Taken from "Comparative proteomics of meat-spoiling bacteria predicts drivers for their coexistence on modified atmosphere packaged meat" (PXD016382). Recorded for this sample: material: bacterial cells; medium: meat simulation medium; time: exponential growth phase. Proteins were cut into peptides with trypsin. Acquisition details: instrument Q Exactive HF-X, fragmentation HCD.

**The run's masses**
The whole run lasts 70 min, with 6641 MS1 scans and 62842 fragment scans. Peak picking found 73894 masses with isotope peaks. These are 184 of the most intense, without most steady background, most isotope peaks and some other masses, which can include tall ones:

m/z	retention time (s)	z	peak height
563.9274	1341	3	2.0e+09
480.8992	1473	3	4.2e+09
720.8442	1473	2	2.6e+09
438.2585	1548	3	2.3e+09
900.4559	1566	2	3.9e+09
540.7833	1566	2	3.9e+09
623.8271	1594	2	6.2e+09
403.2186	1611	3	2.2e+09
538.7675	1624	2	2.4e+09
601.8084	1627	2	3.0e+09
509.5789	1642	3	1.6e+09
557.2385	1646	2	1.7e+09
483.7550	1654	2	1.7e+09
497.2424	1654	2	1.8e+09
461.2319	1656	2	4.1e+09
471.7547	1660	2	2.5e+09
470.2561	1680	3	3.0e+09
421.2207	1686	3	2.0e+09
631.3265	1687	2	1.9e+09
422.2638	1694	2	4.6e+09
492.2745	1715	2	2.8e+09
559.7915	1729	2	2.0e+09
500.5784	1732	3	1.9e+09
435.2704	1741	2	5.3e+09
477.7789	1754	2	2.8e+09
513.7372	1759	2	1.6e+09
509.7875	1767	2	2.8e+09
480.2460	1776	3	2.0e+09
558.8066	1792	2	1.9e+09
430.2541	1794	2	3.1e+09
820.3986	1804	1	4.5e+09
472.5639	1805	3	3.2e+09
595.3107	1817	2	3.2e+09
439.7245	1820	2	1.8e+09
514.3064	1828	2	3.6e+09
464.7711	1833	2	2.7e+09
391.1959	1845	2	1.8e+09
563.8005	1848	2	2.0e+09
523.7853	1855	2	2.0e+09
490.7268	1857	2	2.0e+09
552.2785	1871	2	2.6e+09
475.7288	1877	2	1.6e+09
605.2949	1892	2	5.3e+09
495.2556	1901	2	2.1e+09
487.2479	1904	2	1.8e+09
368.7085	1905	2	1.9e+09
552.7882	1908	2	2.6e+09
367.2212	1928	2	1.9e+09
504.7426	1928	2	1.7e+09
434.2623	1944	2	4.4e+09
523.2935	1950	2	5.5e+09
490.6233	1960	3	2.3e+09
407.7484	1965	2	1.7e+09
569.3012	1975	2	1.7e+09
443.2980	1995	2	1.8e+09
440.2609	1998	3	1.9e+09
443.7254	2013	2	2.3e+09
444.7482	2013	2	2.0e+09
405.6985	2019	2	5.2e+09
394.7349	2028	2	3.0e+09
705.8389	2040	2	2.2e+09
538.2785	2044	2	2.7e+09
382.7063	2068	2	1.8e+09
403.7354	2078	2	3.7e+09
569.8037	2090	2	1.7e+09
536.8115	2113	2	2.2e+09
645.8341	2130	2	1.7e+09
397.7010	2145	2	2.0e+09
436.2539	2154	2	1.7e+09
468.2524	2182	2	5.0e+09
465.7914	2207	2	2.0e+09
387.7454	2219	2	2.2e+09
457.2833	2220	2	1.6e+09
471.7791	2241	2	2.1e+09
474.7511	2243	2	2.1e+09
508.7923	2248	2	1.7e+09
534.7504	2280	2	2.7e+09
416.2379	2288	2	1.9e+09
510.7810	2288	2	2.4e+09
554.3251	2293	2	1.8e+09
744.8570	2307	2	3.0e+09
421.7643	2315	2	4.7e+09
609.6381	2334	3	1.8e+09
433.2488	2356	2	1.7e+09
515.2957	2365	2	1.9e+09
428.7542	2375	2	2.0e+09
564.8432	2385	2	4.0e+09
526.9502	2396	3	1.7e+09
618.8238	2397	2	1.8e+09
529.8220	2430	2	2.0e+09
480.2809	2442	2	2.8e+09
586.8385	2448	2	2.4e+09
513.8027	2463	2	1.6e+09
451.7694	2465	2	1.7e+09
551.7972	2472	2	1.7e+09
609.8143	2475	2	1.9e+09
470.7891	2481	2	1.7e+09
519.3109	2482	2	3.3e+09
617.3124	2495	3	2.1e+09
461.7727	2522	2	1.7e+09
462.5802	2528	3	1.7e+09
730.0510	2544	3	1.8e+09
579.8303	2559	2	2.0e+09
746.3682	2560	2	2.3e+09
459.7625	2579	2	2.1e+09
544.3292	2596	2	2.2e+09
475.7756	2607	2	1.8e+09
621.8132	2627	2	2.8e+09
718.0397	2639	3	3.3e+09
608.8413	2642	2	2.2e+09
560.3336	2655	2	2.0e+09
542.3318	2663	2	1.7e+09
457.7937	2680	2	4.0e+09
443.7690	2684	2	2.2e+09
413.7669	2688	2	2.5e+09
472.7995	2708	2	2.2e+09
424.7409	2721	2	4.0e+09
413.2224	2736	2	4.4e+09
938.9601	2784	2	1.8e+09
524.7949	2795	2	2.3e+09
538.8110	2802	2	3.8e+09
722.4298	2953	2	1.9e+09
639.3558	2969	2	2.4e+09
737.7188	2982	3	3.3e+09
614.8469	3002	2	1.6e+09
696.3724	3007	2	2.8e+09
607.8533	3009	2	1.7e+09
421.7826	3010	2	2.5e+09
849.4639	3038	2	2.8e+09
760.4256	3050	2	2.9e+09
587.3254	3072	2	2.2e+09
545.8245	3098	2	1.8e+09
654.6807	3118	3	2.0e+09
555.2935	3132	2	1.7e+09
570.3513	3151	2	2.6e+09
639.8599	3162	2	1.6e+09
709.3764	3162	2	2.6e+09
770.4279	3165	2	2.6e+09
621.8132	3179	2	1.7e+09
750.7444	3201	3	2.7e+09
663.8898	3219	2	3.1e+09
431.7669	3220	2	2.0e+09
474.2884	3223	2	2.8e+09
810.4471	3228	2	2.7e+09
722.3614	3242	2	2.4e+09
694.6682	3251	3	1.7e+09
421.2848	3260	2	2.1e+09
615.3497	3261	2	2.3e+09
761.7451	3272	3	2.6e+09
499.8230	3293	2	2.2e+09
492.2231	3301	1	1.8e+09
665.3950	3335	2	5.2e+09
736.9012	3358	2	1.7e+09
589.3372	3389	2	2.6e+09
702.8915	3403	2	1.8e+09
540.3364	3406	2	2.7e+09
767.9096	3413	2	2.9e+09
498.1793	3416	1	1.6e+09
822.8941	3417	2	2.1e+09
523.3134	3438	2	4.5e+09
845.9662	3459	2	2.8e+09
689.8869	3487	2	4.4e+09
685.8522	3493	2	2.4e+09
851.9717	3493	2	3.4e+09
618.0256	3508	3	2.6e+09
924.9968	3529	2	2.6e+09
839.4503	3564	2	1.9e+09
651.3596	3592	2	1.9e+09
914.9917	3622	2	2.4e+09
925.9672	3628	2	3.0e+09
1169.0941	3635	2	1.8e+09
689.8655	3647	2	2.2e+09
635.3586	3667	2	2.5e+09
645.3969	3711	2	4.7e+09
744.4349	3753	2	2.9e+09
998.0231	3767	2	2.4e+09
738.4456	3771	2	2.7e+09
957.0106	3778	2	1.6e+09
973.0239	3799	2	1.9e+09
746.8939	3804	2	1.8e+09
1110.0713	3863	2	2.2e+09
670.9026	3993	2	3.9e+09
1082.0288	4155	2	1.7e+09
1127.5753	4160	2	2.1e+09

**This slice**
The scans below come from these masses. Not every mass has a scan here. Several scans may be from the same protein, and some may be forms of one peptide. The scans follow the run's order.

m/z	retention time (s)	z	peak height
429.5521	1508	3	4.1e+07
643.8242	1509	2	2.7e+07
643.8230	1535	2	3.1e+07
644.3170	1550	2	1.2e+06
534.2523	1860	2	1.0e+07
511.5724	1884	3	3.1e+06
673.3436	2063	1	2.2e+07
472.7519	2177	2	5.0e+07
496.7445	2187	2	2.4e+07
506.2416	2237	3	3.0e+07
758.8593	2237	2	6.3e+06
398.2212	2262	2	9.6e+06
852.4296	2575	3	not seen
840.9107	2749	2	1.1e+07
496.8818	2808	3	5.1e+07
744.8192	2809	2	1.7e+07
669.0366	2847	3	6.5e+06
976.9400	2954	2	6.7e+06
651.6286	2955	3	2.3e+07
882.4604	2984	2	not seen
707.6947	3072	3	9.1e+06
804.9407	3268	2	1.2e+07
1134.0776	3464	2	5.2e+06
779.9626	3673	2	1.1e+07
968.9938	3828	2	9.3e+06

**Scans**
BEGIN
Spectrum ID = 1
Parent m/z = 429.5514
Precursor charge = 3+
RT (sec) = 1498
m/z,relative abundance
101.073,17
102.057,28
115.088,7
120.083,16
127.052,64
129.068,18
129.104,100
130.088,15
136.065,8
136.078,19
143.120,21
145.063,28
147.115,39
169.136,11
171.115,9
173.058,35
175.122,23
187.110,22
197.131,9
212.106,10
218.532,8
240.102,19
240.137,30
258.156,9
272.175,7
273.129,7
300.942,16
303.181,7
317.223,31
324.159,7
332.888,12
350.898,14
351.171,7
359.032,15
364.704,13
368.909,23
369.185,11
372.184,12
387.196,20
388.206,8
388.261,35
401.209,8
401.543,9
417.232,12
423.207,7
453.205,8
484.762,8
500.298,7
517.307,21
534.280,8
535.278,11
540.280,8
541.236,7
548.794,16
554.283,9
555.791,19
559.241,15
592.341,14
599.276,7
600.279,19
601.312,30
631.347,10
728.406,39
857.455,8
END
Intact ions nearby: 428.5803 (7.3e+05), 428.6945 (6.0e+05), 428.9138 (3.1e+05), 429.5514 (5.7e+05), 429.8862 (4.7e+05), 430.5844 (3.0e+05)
Candidate peptides:
- GDEKEPNEAGLK (near certain, 99%)
Source protein: 6-phospho-beta-glucosidase (RAK27_03110, A0AAW9K2G9)
Peak identities:
102.06 imm. E
129.10 y1-H2O
130.09 y1-NH3
145.06 a2
147.12 y1
173.06 b2
317.22 y3
364.70 y7^2+
369.19 internal-EKE-H2O
387.20 internal-EKE
388.26 y4
484.76 y9-NH3^2+
517.31 y5
541.24 b5-H2O
548.79 y10-H2O^2+
559.24 b5
631.35 y6
728.41 y7
857.46 y8

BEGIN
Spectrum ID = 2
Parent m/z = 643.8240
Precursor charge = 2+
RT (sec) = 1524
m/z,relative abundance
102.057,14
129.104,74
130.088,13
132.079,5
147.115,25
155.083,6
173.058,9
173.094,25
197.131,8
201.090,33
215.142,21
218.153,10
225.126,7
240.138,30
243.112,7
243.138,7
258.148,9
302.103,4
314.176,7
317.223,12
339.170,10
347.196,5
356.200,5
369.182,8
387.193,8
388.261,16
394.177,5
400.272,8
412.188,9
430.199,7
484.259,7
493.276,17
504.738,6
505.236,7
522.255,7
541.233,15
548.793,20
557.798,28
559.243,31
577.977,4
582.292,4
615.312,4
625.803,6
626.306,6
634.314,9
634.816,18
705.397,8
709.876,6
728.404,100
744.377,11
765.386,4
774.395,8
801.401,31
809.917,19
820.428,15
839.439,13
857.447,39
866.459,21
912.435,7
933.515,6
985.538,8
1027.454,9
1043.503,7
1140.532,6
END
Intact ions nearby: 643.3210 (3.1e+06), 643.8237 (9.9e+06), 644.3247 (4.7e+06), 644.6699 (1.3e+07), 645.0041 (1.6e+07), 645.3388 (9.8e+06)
The same neutral mass as scan 1, in a different charge state and at about the same time. Shared peaks include scan 1's b2, b5, y1, y3, y4, y7 and y8.
Candidate peptides:
- GDEKEPNEAGLK (near certain, 99%)
Source protein: 6-phospho-beta-glucosidase (RAK27_03110, A0AAW9K2G9)
Peak identities:
102.06 imm. E
129.10 y1-H2O
130.09 y1-NH3
147.12 y1
173.06 b2
240.14 internal-EK-H2O
258.15 internal-EK
302.10 b3
317.22 y3
369.18 internal-EKE-H2O
387.19 internal-EKE
388.26 y4
412.19 b4-H2O
430.20 b4
493.28 y9^2+
541.23 b5-H2O
548.79 y10-H2O^2+
557.80 y10^2+
559.24 b5
615.31 y11^2+
634.82 p-H2O^2+
728.40 y7
839.44 y8-H2O
857.45 y8
985.54 y9
1027.45 b10
1140.53 b11
Probable co-eluting peptide: AELAEKDNQLDNQSTKK (3+), giving b2 201.09, b3 314.18, y6 705.40, y7 820.43, y8 933.52

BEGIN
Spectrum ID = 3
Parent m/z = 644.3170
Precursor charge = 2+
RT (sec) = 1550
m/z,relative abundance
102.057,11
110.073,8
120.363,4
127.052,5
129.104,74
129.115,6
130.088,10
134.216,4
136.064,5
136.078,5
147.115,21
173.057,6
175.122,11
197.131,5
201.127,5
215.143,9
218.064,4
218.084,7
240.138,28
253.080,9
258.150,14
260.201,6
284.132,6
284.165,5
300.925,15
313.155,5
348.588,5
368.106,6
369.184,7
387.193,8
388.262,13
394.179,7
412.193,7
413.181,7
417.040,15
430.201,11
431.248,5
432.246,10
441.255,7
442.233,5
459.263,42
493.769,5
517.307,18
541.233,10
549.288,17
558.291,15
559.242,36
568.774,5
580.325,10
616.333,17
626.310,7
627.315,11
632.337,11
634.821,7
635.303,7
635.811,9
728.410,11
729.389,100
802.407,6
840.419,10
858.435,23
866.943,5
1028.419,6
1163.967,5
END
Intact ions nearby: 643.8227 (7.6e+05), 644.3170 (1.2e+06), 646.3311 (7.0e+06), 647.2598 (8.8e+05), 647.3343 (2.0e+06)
Compared with scan 2, this peptide measures about 0.99 Da heavier. The peaks in common include scan 2's b2, b4, b5, y1 and y4. Moved by the same mass, divided by the ion's charge: that scan's y7 to 729.39, y8 to 858.44, y9^2+ to 493.77, y10^2+ to 558.29.
Candidate peptides:
- GDEKEPN(+0.98)EAGLK (near certain, 99%)
Source protein: 6-phospho-beta-glucosidase (RAK27_03110, A0AAW9K2G9)
Peak identities:
102.06 imm. E
129.10 y1-H2O
130.09 y1-NH3
147.12 y1
173.06 b2
240.14 internal-EK-H2O
258.15 internal-EK
260.20 y2
369.18 internal-EKE-H2O
387.19 internal-EKE
388.26 y4
412.19 b4-H2O
430.20 b4
493.77 y9^2+
517.31 y5
541.23 b5-H2O
549.29 y10-H2O^2+
558.29 y10^2+
559.24 b5
632.34 y6
729.39 y7
840.42 y8-H2O
858.44 y8

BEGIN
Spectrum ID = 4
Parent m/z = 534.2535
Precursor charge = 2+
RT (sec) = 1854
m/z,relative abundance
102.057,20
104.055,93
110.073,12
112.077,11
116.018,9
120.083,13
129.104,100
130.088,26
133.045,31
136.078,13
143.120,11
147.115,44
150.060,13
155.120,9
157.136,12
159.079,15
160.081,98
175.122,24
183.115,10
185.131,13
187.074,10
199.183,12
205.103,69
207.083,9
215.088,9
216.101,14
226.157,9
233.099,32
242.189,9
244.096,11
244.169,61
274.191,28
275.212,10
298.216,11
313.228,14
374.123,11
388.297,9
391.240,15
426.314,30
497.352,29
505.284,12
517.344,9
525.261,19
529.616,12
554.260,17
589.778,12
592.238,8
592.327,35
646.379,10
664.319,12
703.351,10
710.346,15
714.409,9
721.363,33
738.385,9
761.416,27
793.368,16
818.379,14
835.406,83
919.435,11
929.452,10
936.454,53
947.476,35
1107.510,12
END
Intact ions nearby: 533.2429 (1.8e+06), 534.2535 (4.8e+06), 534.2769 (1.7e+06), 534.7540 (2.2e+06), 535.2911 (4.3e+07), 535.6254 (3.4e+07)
Candidate peptides:
- MTNESNFPK (near certain, 99%)
Source protein: 6-phospho-beta-glucosidase (RAK27_03110, A0AAW9K2G9)
Peak identities:
102.06 imm. E
104.06 imm. M
120.08 imm. F
129.10 y1-H2O
130.09 y1-NH3
147.12 y1
205.10 a2
215.09 b2-H2O
226.16 y2-H2O
233.10 b2
244.17 y2
391.24 y3
505.28 y4
703.35 y6-H2O
721.36 y6
818.38 y7-NH3
835.41 y7
919.44 y8-NH3
936.45 y8

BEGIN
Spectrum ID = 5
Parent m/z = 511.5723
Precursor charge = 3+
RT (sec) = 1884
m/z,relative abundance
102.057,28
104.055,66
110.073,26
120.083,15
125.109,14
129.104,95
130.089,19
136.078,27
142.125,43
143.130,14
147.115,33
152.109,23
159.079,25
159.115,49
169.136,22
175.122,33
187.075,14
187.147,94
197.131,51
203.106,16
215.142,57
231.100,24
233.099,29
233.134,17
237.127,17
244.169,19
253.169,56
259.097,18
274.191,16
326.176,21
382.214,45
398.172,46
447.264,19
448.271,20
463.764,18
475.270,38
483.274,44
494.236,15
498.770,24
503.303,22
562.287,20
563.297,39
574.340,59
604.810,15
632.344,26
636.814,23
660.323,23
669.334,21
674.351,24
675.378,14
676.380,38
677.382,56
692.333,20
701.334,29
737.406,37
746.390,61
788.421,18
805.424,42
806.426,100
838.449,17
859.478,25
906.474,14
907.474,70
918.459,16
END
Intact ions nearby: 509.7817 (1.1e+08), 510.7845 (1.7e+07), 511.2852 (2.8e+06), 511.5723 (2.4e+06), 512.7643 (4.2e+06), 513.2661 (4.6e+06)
Candidate peptides:
- MEM(+15.99)EHINENTIR (near certain, 98%)
Source protein: Adapter protein MecA (mecA, A0AAW9JSL9)
Peak identities:
102.06 imm. E
104.06 imm. M
110.07 imm. H
175.12 y1
233.10 a2
498.77 y8^2+
503.30 y4
563.30 y9^2+
604.81 y10-CH4SO^2+
632.34 y5
636.81 y10^2+
669.33 y11-CH4SO^2+
692.33 y11-H2O^2+
701.33 y11^2+
746.39 y6
859.48 y7

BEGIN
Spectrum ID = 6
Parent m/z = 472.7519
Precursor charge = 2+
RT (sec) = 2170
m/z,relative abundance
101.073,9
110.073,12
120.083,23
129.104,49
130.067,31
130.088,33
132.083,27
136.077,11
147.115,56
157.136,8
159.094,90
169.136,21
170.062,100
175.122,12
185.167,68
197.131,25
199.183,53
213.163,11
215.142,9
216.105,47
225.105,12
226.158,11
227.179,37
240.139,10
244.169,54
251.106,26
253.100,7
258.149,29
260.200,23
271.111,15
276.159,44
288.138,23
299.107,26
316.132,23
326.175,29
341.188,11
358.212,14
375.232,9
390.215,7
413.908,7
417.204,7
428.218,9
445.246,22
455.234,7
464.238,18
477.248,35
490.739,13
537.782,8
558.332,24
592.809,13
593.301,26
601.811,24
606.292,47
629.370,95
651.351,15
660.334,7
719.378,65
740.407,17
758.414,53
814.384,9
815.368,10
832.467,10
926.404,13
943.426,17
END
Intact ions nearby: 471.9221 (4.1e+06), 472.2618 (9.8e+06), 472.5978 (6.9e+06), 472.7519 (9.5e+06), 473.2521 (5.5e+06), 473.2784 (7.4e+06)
Candidate peptides:
- WEALSNPK (near certain, 99%)
Source protein: 6-phospho-beta-glucosidase (RAK27_03110, A0AAW9K2G9)
Peak identities:
129.10 y1-H2O
130.09 y1-NH3
147.12 y1
159.09 imm. W
226.16 y2-H2O
244.17 y2
288.14 a2
316.13 b2
341.19 y3-NH3
358.21 y3
428.22 y4-NH3
445.25 y4
464.24 p-NH3^2+
558.33 y5
629.37 y6
740.41 y7-H2O
758.41 y7

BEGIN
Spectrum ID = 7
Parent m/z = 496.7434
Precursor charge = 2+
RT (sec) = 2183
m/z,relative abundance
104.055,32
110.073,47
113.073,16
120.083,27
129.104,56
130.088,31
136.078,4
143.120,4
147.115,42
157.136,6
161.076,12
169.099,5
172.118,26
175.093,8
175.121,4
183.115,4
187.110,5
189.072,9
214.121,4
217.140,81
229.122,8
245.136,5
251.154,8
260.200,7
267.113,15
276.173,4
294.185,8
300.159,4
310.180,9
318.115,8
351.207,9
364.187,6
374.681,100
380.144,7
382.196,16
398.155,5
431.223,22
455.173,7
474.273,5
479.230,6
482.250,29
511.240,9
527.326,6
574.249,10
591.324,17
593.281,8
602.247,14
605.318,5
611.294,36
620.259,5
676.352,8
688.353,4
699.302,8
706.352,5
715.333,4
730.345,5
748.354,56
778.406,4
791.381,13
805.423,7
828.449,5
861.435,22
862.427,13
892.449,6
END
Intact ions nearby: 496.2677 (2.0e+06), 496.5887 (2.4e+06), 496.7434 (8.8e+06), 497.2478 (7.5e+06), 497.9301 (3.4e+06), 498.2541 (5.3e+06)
Candidate peptides:
- MLHEMGFK (near certain, 99%)
Source protein: 6-phospho-beta-glucosidase (RAK27_03110, A0AAW9K2G9)
Peak identities:
104.06 imm. M
110.07 imm. H
120.08 imm. F
129.10 y1-H2O
130.09 y1-NH3
147.12 y1
161.08 internal-MG-CO
189.07 internal-MG
217.14 a2
245.14 b2
251.15 internal-LH
267.11 internal-HE
276.17 y2-H2O
294.19 y2
318.12 internal-EMG
351.21 y3
364.19 b3-H2O
374.68 y6^2+
380.14 internal-HEM-H2O
382.20 b3
398.16 internal-HEM
431.22 y7^2+
482.25 y4
511.24 b4
593.28 y5-H2O
611.29 y5
699.30 b6
730.35 y6-H2O
748.35 y6
861.44 y7

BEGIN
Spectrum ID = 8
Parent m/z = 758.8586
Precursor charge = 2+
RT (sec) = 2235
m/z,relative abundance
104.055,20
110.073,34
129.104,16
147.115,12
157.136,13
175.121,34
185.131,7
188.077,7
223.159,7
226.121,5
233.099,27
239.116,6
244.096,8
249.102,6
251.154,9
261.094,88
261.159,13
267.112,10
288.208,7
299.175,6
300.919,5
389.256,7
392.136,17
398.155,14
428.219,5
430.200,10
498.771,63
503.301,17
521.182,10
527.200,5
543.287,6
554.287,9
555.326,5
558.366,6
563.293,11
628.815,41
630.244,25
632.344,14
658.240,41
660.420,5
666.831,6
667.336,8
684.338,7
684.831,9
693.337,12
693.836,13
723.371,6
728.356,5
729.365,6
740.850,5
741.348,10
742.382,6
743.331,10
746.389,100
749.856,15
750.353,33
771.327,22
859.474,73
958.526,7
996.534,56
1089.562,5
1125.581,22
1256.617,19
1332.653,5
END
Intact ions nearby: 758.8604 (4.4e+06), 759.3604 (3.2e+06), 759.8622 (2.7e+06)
Compared with scan 5, the neutral mass is about 15.99 Da lighter. The peaks in common include scan 5's y1, y4, y5, y6, y7, y8^2+ and y9^2+. Moved by the same mass, divided by the ion's charge: that scan's y10^2+ to 628.82, y11^2+ to 693.34.
Candidate peptides:
- MEMEHINENTIR (near certain, 99%)
Source protein: Adapter protein MecA (mecA, A0AAW9JSL9)
Peak identities:
104.06 imm. M
110.07 imm. H
175.12 y1
223.16 internal-HI-CO
233.10 a2
239.12 internal-EH-CO
244.10 internal-NE
249.10 internal-EH-H2O
251.15 internal-HI
261.09 b2
267.11 internal-EH
288.21 y2
389.26 y3
392.14 b3
398.16 internal-MEH
498.77 y8^2+
503.30 y4
521.18 b4
527.20 internal-EMEH
554.29 y9-H2O^2+
563.29 y9^2+
628.82 y10^2+
630.24 a5
632.34 y5
658.24 b5
684.34 y11-H2O^2+
693.34 y11^2+
693.84 y11^2+ iso1
729.37 y6-NH3
743.33 a6
746.39 y6
749.86 p-H2O^2+
771.33 b6
859.47 y7
996.53 y8
1125.58 y9
1256.62 y10

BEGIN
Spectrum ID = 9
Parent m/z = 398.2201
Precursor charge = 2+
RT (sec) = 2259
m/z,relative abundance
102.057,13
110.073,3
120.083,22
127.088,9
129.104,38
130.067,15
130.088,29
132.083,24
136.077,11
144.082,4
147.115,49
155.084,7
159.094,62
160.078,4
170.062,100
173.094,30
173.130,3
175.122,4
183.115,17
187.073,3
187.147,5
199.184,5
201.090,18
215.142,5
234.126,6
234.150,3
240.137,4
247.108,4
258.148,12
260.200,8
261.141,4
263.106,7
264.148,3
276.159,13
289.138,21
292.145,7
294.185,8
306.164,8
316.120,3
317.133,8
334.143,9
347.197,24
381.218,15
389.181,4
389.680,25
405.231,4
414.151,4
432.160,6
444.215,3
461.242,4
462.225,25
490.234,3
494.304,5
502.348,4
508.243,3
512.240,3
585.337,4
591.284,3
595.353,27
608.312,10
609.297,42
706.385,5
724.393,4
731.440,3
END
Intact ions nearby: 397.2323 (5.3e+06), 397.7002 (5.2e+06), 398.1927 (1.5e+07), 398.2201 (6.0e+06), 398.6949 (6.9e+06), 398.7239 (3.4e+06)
Candidate peptides:
- AETLSFK (near certain, 99%)
Source protein: Putative hemin transport system permease protein HrtB (RAK27_06175, A0AAW9JSI2)
Peak identities:
102.06 imm. E
120.08 imm. F
129.10 y1-H2O
130.09 y1-NH3
147.12 y1
173.09 a2
201.09 b2
294.19 y2
381.22 y3
494.30 y4
595.35 y5
706.39 y6-H2O
724.39 y6

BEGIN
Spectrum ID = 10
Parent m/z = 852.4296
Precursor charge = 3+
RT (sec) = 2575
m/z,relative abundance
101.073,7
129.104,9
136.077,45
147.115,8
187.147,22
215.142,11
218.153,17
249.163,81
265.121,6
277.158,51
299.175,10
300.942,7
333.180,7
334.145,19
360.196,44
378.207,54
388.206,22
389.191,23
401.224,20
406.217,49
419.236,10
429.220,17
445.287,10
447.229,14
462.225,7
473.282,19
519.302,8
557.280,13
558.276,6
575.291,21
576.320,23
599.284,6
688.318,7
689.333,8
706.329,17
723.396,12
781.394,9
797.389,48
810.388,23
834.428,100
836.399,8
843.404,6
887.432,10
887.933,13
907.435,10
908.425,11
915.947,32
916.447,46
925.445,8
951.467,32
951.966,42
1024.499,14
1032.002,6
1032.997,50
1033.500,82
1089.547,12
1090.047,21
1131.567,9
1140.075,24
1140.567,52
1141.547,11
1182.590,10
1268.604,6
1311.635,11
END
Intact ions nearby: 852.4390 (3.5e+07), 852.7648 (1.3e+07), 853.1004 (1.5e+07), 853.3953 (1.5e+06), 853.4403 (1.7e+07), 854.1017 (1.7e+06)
Candidate peptides:
- LYTIYAGPDHIEGTVQPTHEDAK (likely, 75%)
Peak identities:
101.07 imm. Q
129.10 y1-H2O
136.08 imm. Y
147.12 y1
187.15 internal-TI-CO
215.14 internal-TI
218.15 y2
249.16 a2
265.12 internal-YT
277.16 b2
333.18 y3
360.20 b3-H2O
378.21 b3
462.23 y4
473.28 b4-H2O
557.28 b10-H2O^2+
599.28 y5
781.39 y14^2+
797.39 y7
887.43 y16^2+
887.93 y16^2+ iso1
907.44 y8-H2O
908.43 y8-NH3
915.95 y17^2+
916.45 y17^2+ iso1
925.45 y8
951.47 y18^2+
951.97 y18^2+ iso1
1033.00 y19^2+
1033.50 y19^2+ iso1
1089.55 y20^2+
1090.05 y20^2+ iso1
1131.57 b10
1140.08 y21^2+
1140.57 y21^2+ iso1
1182.59 y11
1311.64 y12

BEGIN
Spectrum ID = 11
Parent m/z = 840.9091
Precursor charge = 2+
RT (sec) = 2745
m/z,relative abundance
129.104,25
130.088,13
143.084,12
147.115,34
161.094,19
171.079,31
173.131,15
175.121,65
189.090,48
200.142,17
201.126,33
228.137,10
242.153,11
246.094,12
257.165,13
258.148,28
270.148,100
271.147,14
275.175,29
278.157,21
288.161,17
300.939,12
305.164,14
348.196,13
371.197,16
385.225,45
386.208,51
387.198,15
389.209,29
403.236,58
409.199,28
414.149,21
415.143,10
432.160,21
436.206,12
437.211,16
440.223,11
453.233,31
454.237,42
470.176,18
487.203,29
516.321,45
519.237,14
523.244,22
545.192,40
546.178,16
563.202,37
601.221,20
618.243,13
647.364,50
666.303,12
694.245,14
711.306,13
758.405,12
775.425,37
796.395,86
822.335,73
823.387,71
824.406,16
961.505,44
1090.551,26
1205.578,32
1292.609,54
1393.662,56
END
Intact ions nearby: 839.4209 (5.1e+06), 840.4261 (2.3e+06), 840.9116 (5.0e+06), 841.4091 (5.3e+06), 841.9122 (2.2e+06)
Candidate peptides:
- STVTSDEWQMIQQK (near certain, 99%)
Source protein: Putative hemin transport system permease protein HrtB (RAK27_06175, A0AAW9JSI2)
Peak identities:
129.10 y1-H2O
130.09 y1-NH3
147.12 y1
161.09 a2
171.08 b2-H2O
173.13 internal-TV-CO
189.09 b2
201.13 internal-TV
242.15 internal-IQ
257.17 y2-H2O
258.15 y2-NH3
270.15 b3-H2O
275.18 y2
288.16 b3
371.20 b4-H2O
385.23 y3-H2O
386.21 y3-NH3
389.21 b4
403.24 y3
516.32 y4
647.36 y5
758.41 y6-NH3
775.43 y6
961.51 y7
1090.55 y8
1205.58 y9
1292.61 y10
1393.66 y11

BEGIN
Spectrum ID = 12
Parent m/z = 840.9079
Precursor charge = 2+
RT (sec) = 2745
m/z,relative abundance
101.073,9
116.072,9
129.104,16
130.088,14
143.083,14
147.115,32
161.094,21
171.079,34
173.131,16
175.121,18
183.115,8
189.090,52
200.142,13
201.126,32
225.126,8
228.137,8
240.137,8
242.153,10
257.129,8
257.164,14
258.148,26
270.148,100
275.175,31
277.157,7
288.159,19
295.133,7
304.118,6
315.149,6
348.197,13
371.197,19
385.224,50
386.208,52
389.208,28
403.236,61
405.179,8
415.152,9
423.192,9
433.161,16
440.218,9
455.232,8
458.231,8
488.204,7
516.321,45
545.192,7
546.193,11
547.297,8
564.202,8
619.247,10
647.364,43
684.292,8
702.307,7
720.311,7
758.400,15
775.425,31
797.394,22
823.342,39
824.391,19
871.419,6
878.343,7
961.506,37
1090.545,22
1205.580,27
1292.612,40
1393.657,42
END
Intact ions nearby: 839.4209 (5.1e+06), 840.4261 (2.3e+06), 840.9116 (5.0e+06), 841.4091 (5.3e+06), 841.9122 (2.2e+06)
The same precursor as scan 11 and at about the same time. Shared peaks include that scan's y4, y5, y6, y7, y8, y9, y10 and y11.
Candidate peptides:
- STVTSDEWQMIQQK (near certain, 99%)
Source protein: Putative hemin transport system permease protein HrtB (RAK27_06175, A0AAW9JSI2)
Peak identities:
101.07 imm. Q
129.10 y1-H2O
130.09 y1-NH3
147.12 y1
161.09 a2
171.08 b2-H2O
173.13 internal-TV-CO
183.12 internal-TV-H2O
189.09 b2
201.13 internal-TV
242.15 internal-IQ
257.13 internal-QQ
257.16 y2-H2O
258.15 y2-NH3
270.15 b3-H2O
275.18 y2
288.16 b3
304.12 internal-TSD
315.15 internal-WQ
371.20 b4-H2O
385.22 y3-H2O
386.21 y3-NH3
389.21 b4
403.24 y3
433.16 internal-TSDE
458.23 b5-H2O
516.32 y4
647.36 y5
702.31 b7-H2O
720.31 b7
758.40 y6-NH3
775.43 y6
797.39 y13^2+
961.51 y7
1090.55 y8
1205.58 y9
1292.61 y10
1393.66 y11

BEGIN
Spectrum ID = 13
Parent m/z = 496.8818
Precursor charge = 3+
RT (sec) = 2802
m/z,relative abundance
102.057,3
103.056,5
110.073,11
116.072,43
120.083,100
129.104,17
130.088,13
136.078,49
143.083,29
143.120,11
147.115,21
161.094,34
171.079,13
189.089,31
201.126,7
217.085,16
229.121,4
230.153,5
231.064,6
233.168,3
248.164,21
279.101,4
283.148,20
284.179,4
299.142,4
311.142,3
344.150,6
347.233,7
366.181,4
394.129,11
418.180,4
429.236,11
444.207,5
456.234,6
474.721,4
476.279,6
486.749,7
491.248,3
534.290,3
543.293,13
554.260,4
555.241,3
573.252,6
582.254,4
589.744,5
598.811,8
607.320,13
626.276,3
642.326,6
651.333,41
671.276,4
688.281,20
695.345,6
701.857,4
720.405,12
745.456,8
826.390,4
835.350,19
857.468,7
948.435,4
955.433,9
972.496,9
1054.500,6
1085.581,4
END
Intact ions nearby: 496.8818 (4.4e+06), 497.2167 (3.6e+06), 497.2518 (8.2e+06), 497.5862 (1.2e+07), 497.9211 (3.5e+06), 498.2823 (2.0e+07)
Candidate peptides:
- FYDDLFDEC(+57.02)HK (near certain, 99%)
Source protein: 6-phospho-beta-glucosidase (RAK27_03110, A0AAW9K2G9)
Peak identities:
102.06 imm. E
110.07 imm. H
120.08 imm. F
129.10 y1-H2O
130.09 y1-NH3
136.08 imm. Y
147.12 y1
283.15 a2
311.14 b2
344.15 internal-DDL
394.13 internal-YDD
418.18 y6^2+
444.21 y3
474.72 y7^2+
555.24 y4-H2O
573.25 y4
589.74 y9^2+
671.28 y10^2+
688.28 y5
835.35 y6
948.44 y7

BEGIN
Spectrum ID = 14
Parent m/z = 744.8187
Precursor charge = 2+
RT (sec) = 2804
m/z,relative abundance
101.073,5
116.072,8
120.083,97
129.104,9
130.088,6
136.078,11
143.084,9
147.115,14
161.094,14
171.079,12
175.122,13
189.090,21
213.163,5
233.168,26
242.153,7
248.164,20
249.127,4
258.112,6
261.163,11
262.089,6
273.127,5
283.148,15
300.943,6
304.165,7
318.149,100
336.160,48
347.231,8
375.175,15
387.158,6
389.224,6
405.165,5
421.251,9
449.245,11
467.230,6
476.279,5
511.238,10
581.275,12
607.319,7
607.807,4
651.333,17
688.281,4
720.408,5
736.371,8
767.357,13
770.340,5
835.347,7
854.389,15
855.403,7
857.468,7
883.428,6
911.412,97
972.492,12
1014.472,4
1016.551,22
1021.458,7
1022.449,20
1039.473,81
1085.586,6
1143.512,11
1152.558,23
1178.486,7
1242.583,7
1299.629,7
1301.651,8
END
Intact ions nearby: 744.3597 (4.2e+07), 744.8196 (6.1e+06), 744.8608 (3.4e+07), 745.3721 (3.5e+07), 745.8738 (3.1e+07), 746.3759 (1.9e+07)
Same neutral mass as scan 13, in a different charge state and at about the same time. The peaks in common include that scan's y1, y5 and y6.
Candidate peptides:
- FYDDLFDEC(+57.02)HK (very likely, 90%)
Source protein: 6-phospho-beta-glucosidase (RAK27_03110, A0AAW9K2G9)
Peak identities:
120.08 imm. F
130.09 y1-NH3
136.08 imm. Y
147.12 y1
283.15 a2
688.28 y5
835.35 y6
1178.49 y9

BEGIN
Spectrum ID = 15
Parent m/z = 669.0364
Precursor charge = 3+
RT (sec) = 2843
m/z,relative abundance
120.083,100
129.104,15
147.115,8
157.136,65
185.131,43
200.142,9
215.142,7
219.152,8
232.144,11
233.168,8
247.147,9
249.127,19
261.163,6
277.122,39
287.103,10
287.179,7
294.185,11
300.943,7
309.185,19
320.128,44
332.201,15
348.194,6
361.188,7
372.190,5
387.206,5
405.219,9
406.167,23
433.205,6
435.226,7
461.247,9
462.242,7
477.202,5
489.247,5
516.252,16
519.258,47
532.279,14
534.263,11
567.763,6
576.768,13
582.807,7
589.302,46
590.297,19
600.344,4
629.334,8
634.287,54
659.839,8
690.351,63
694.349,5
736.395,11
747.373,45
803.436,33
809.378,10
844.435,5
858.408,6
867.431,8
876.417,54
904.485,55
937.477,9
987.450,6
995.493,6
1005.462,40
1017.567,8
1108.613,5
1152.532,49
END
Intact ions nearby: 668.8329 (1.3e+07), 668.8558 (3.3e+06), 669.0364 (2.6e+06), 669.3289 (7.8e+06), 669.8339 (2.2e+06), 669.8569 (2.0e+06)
Candidate peptides:
- LKADATPLSIQMSTISNSK (likely, 75%)
Source protein: Putative hemin transport system permease protein HrtB (RAK27_06175, A0AAW9JSI2), if the peptide is right
Peak identities:
129.10 y1-H2O
147.12 y1
348.19 y3
435.23 y4
489.25 y9-H2O^2+
589.30 y11-H2O^2+
600.34 b6
736.40 y7
867.43 y8
995.49 y9
Probable co-eluting peptide: GDFLTITGPSGSGK (2+), giving b3 320.13, y6 532.28, b5 534.26, y8 690.35, y9 803.44, y10 904.49, y11 1017.57

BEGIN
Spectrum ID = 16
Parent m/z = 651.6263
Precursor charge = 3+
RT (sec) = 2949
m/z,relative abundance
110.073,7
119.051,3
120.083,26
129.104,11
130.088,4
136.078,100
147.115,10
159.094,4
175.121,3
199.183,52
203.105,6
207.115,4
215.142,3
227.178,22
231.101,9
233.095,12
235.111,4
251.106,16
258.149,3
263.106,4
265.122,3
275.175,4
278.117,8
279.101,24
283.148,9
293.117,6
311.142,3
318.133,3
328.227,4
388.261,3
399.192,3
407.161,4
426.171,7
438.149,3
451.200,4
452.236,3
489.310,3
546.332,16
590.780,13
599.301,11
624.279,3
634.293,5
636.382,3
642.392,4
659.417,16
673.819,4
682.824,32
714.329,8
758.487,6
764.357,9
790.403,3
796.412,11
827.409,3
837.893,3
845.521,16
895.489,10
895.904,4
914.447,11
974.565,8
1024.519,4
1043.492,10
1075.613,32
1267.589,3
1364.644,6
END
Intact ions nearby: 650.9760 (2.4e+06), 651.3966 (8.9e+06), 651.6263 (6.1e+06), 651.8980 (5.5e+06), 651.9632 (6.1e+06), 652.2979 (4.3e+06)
Candidate peptides:
- YDFYPSHESIDFYNR (near certain, 99%)
Source protein: 6-phospho-beta-glucosidase (RAK27_03110, A0AAW9K2G9)
Peak identities:
110.07 imm. H
120.08 imm. F
136.08 imm. Y
175.12 y1
235.11 internal-DF-CO
251.11 a2
263.11 internal-DF
278.12 internal-YN
279.10 b2
283.15 internal-FY-CO
311.14 internal-FY
426.17 b3
451.20 internal-PSHE
452.24 y3
590.78 y9^2+
599.30 y4
634.29 y10^2+
673.82 y11-H2O^2+
682.82 y11^2+
714.33 y5
764.36 y12^2+
827.41 y6
837.89 y13^2+
914.45 y7
1043.49 y8
1267.59 y10
1364.64 y11
Probable co-eluting peptide: LITESVIGTIQK (2+), giving y1 147.12, b2 227.18, y2 275.18, b3 328.23, y3 388.26, y4 489.31, y5 546.33, y6 659.42, y7 758.49, y8 845.52, y9 974.57, y10 1075.61

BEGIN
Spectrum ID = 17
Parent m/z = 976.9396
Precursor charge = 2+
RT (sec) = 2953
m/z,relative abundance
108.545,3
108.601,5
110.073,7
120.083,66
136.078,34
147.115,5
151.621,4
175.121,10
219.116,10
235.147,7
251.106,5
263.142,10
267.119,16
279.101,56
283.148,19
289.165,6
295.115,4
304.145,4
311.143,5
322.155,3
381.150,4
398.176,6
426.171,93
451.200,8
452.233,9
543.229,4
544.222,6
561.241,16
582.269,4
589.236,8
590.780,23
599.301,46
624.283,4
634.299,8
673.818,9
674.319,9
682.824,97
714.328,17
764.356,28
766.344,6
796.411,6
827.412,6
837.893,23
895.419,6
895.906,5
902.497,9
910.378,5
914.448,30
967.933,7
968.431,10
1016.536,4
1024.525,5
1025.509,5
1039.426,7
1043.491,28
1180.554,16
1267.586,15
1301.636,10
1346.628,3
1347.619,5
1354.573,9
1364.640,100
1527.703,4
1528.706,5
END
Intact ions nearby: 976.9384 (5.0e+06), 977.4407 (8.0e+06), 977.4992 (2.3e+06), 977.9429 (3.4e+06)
The same neutral mass as scan 16, in a different charge state and at about the same time. The peaks in common include that scan's y8, y9^2+, y10, y10^2+, y11, y11^2+, y12^2+ and y13^2+.
Candidate peptides:
- YDFYPSHESIDFYNR (near certain, 99%)
Source protein: 6-phospho-beta-glucosidase (RAK27_03110, A0AAW9K2G9)
Peak identities:
110.07 imm. H
120.08 imm. F
136.08 imm. Y
175.12 y1
251.11 a2
279.10 b2
283.15 internal-FY-CO
289.17 y2
304.15 internal-PSH-H2O
311.14 internal-FY
322.16 internal-PSH
398.18 a3
426.17 b3
451.20 internal-PSHE
452.23 y3
561.24 a4
582.27 y4-NH3
589.24 b4
590.78 y9^2+
599.30 y4
634.30 y10^2+
673.82 y11-H2O^2+
674.32 y11-H2O^2+ iso1
682.82 y11^2+
714.33 y5
764.36 y12^2+
827.41 y6
837.89 y13^2+
910.38 b7
914.45 y7
967.93 p-H2O^2+
968.43 p-NH3^2+
1039.43 b8
1043.49 y8
1180.55 y9
1267.59 y10
1346.63 y11-H2O
1347.62 y11-NH3
1354.57 b11
1364.64 y11
1527.70 y12
1528.71 y12 iso1

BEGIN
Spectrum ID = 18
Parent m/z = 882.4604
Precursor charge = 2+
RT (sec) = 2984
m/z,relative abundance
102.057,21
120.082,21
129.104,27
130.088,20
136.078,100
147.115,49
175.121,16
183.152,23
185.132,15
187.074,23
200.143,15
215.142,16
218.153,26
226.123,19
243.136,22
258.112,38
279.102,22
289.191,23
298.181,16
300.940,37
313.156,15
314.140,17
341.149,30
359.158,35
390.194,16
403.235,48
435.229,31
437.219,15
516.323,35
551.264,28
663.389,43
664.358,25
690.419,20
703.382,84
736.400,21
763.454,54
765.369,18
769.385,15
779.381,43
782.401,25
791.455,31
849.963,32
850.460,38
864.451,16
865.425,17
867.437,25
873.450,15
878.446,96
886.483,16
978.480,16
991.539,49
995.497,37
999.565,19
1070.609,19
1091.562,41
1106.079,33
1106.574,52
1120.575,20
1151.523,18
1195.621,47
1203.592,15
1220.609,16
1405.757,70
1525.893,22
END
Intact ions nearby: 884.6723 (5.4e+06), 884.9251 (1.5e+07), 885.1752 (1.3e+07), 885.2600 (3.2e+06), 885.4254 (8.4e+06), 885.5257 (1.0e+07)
Candidate peptides:
- ADATPLSIQMSTISNSK (very likely, 90%)
Source protein: Putative hemin transport system permease protein HrtB (RAK27_06175, A0AAW9JSI2)
Peak identities:
129.10 y1-H2O
130.09 y1-NH3
147.12 y1
187.07 b2
258.11 b3
298.18 internal-PLS
341.15 b4-H2O
359.16 b4
435.23 y4
703.38 y13^2+
736.40 y7
867.44 y8
873.45 p-H2O^2+
995.50 y9
1091.56 y10-NH3
1195.62 y11
1405.76 y13

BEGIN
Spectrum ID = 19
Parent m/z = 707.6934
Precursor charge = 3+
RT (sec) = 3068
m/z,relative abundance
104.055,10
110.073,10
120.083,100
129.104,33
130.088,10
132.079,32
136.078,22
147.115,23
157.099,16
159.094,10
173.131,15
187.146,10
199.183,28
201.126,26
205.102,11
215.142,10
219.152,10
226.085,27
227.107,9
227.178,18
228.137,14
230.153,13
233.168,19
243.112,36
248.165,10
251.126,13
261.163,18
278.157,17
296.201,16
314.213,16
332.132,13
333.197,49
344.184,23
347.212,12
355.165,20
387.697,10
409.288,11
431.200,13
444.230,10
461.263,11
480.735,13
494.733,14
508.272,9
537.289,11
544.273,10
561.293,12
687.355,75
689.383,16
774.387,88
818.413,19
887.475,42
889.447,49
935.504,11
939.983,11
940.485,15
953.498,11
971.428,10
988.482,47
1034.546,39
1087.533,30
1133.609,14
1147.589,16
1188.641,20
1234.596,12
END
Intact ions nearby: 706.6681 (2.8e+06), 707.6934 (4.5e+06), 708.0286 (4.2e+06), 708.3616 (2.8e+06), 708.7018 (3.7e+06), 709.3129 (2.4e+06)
Candidate peptides:
- NQTYSHTGVVFLSPEQWK (near certain, 99%)
Source protein: Putative hemin transport system permease protein HrtB (RAK27_06175, A0AAW9JSI2)
Peak identities:
110.07 imm. H
120.08 imm. F
129.10 y1-H2O
130.09 y1-NH3
136.08 imm. Y
147.12 y1
157.10 internal-GV
159.09 imm. W
173.13 internal-LS-CO
201.13 internal-LS
226.09 b2-NH3
227.11 internal-PE
233.17 internal-FL-CO
243.11 b2
261.16 internal-FL
333.20 y2
344.18 y5^2+
355.17 internal-PEQ
387.70 y6^2+
444.23 y3-NH3
494.73 b9^2+
544.27 b10^2+
687.36 y5
774.39 y6
887.48 y7
939.98 y16^2+
940.49 y16^2+ iso1
971.43 b9-NH3
1034.55 y8
1087.53 b10
1133.61 y9
1234.60 b11

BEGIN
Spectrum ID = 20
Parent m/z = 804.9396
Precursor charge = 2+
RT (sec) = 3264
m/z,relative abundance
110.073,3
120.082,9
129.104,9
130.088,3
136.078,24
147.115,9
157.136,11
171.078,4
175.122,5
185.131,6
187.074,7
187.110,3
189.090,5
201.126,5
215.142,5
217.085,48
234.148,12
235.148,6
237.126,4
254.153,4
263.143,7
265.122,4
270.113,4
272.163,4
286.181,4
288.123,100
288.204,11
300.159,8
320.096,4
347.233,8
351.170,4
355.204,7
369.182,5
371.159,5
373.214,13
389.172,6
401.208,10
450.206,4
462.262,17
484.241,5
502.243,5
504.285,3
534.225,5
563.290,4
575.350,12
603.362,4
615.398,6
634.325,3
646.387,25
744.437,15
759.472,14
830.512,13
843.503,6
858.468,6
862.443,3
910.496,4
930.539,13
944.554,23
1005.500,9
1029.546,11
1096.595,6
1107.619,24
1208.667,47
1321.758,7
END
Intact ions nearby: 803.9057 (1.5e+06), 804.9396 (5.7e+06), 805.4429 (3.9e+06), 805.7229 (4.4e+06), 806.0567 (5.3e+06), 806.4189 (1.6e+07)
Candidate peptides:
- TDAITYNAIALDISK (near certain, 99%)
Source protein: Putative hemin transport system permease protein HrtB (RAK27_06175, A0AAW9JSI2)
Peak identities:
129.10 y1-H2O
130.09 y1-NH3
136.08 imm. Y
147.12 y1
157.14 internal-AI-CO
185.13 internal-AI
187.07 internal-DA
189.09 a2
201.13 internal-IS
215.14 internal-IT
217.09 b2
234.15 y2
237.13 internal-TY-CO
265.12 internal-TY
270.11 b3-H2O
286.18 internal-AIT
288.12 b3
300.16 internal-DAI
347.23 y3
373.21 a4
401.21 b4
450.21 internal-TYNA
462.26 y4
575.35 y5
646.39 y6
759.47 y7
830.51 y8
944.55 y9
1107.62 y10
1208.67 y11
1321.76 y12

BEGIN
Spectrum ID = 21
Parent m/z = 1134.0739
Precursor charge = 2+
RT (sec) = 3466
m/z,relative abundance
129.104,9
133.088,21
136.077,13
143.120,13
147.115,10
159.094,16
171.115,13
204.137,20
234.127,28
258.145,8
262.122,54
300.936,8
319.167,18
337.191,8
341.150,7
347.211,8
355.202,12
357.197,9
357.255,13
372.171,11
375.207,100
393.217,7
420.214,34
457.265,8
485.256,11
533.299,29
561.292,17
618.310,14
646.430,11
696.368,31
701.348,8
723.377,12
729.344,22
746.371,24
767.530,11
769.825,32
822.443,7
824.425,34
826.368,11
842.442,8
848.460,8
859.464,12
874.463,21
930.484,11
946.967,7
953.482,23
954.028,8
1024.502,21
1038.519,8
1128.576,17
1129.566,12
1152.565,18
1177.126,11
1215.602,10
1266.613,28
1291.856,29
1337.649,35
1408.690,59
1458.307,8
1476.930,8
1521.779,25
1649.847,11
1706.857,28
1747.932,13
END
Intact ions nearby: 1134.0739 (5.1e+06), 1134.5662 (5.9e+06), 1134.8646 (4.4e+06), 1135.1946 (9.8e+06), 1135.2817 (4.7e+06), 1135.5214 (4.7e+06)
Candidate peptides:
- NFLWGGAIAANQAEGAYLTDGK (near certain, 99%)
Source protein: 6-phospho-beta-glucosidase (RAK27_03110, A0AAW9K2G9)
Peak identities:
129.10 y1-H2O
136.08 imm. Y
147.12 y1
159.09 imm. W
204.14 y2
234.13 a2
262.12 b2
319.17 y3
347.21 a3
357.20 b3-H2O
372.17 internal-WGGA
375.21 b3
420.21 y4
533.30 y5
561.29 b4
618.31 b5
696.37 y6
729.34 b7-NH3
746.37 b7
824.43 y8
859.46 b8
946.97 y19^2+
1024.50 y10
1152.57 y11
1266.61 y12
1337.65 y13
1408.69 y14
1521.78 y15
1649.85 y17
1706.86 y18

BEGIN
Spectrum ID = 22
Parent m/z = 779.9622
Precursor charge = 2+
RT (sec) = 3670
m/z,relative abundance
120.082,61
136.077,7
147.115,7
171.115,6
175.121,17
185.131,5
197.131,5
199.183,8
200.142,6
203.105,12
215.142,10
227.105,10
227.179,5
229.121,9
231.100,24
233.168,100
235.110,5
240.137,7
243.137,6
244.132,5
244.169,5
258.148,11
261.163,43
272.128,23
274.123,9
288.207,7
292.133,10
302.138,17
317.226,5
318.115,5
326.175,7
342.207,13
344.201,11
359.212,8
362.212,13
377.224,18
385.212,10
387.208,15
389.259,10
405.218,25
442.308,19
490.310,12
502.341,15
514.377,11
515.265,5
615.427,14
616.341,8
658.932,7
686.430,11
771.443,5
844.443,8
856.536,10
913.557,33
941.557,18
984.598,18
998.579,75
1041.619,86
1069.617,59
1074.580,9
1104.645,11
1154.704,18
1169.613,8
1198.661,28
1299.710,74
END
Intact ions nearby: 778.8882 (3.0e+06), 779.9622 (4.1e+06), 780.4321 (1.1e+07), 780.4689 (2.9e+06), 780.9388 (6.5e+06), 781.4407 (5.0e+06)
Candidate peptides: no peptide assigned

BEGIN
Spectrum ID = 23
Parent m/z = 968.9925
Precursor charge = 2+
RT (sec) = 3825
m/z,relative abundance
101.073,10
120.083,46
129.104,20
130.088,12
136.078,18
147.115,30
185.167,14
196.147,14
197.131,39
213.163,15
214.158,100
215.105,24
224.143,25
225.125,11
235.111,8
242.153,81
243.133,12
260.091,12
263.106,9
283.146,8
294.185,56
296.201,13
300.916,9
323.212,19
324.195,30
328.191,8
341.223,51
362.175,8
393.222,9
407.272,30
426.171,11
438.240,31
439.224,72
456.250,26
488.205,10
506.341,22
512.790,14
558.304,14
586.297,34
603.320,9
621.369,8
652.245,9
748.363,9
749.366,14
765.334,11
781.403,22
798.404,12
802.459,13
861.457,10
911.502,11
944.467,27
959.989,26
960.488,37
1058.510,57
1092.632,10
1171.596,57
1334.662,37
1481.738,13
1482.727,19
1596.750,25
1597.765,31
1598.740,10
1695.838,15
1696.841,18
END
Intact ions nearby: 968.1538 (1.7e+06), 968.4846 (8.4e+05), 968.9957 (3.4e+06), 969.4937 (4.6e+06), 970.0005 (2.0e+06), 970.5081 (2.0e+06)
Candidate peptides:
- QLVDFYLNYC(+57.02)DVIFK (near certain, 99%)
Source protein: 6-phospho-beta-glucosidase (RAK27_03110, A0AAW9K2G9)
Peak identities:
101.07 a1
120.08 imm. F
129.10 y1-H2O
130.09 y1-NH3
136.08 imm. Y
147.12 y1
185.17 internal-LV-CO
213.16 internal-LV
214.16 a2
215.11 internal-VD
224.14 b2-H2O
225.13 b2-NH3
235.11 internal-DF-CO
242.15 b2
263.11 internal-DF
294.19 y2
323.21 b3-H2O
324.20 b3-NH3
328.19 internal-LVD
341.22 b3
362.18 internal-VDF
407.27 y3
426.17 internal-DFY
438.24 b4-H2O
439.22 b4-NH3
456.25 b4
506.34 y4
586.30 y9^2+
603.32 b5
621.37 y5
749.37 b6-NH3
781.40 y6
861.46 b7-H2O
944.47 y7
959.99 p-H2O^2+
960.49 p-NH3^2+
1058.51 y8
1171.60 y9
1334.66 y10
1481.74 y11
1596.75 y12
1597.77 y12 iso1
1695.84 y13
1696.84 y13 iso1

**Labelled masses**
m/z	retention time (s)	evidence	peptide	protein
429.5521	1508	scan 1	GDEKEPNEAGLK	6-phospho-beta-glucosidase (A0AAW9K2G9)
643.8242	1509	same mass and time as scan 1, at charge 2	GDEKEPNEAGLK	6-phospho-beta-glucosidase (A0AAW9K2G9)
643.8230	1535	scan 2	GDEKEPNEAGLK	6-phospho-beta-glucosidase (A0AAW9K2G9)
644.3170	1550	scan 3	GDEKEPN(+0.98)EAGLK	6-phospho-beta-glucosidase (A0AAW9K2G9)
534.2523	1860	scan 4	MTNESNFPK	6-phospho-beta-glucosidase (A0AAW9K2G9)
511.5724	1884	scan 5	MEM(+15.99)EHINENTIR	mecA
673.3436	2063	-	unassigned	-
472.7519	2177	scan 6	WEALSNPK	6-phospho-beta-glucosidase (A0AAW9K2G9)
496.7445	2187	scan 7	MLHEMGFK	6-phospho-beta-glucosidase (A0AAW9K2G9)
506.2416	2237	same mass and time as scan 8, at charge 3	MEMEHINENTIR	mecA
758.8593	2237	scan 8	MEMEHINENTIR	mecA
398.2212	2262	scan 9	AETLSFK	Putative hemin transport system permease protein HrtB (A0AAW9JSI2)
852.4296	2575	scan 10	LYTIYAGPDHIEGTVQPTHEDAK (uncertain)	-
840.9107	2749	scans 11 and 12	STVTSDEWQMIQQK	Putative hemin transport system permease protein HrtB (A0AAW9JSI2)
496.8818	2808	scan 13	FYDDLFDEC(+57.02)HK	6-phospho-beta-glucosidase (A0AAW9K2G9)
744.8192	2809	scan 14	FYDDLFDEC(+57.02)HK	6-phospho-beta-glucosidase (A0AAW9K2G9)
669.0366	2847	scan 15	LKADATPLSIQMSTISNSK (uncertain)	Putative hemin transport system permease protein HrtB (A0AAW9JSI2), if the peptide is right
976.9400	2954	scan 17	YDFYPSHESIDFYNR	6-phospho-beta-glucosidase (A0AAW9K2G9)
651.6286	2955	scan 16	YDFYPSHESIDFYNR	6-phospho-beta-glucosidase (A0AAW9K2G9)
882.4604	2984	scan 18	ADATPLSIQMSTISNSK	Putative hemin transport system permease protein HrtB (A0AAW9JSI2)
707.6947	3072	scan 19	NQTYSHTGVVFLSPEQWK	Putative hemin transport system permease protein HrtB (A0AAW9JSI2)
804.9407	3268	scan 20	TDAITYNAIALDISK	Putative hemin transport system permease protein HrtB (A0AAW9JSI2)
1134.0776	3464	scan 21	NFLWGGAIAANQAEGAYLTDGK	6-phospho-beta-glucosidase (A0AAW9K2G9)
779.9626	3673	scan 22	unassigned	-
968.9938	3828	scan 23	QLVDFYLNYC(+57.02)DVIFK	6-phospho-beta-glucosidase (A0AAW9K2G9)

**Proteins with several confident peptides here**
- Scans 1, 2, 3, 4, 6, 7, 13, 14, 16, 17, 21 and 23: 8 peptides of 6-phospho-beta-glucosidase (RAK27_03110, A0AAW9K2G9). These scans cover residues 1-31, 47-54, 61-75, 82-89, 104-126 and 155-169 of its 478 residues.
- Scans 9, 11, 12, 18, 19 and 20: 5 peptides of Putative hemin transport system permease protein HrtB (RAK27_06175, A0AAW9JSI2). These scans cover residues 68-81, 84-100, 169-186, 194-208 and 211-217 of its 362 residues. Scan 15 may belong here too.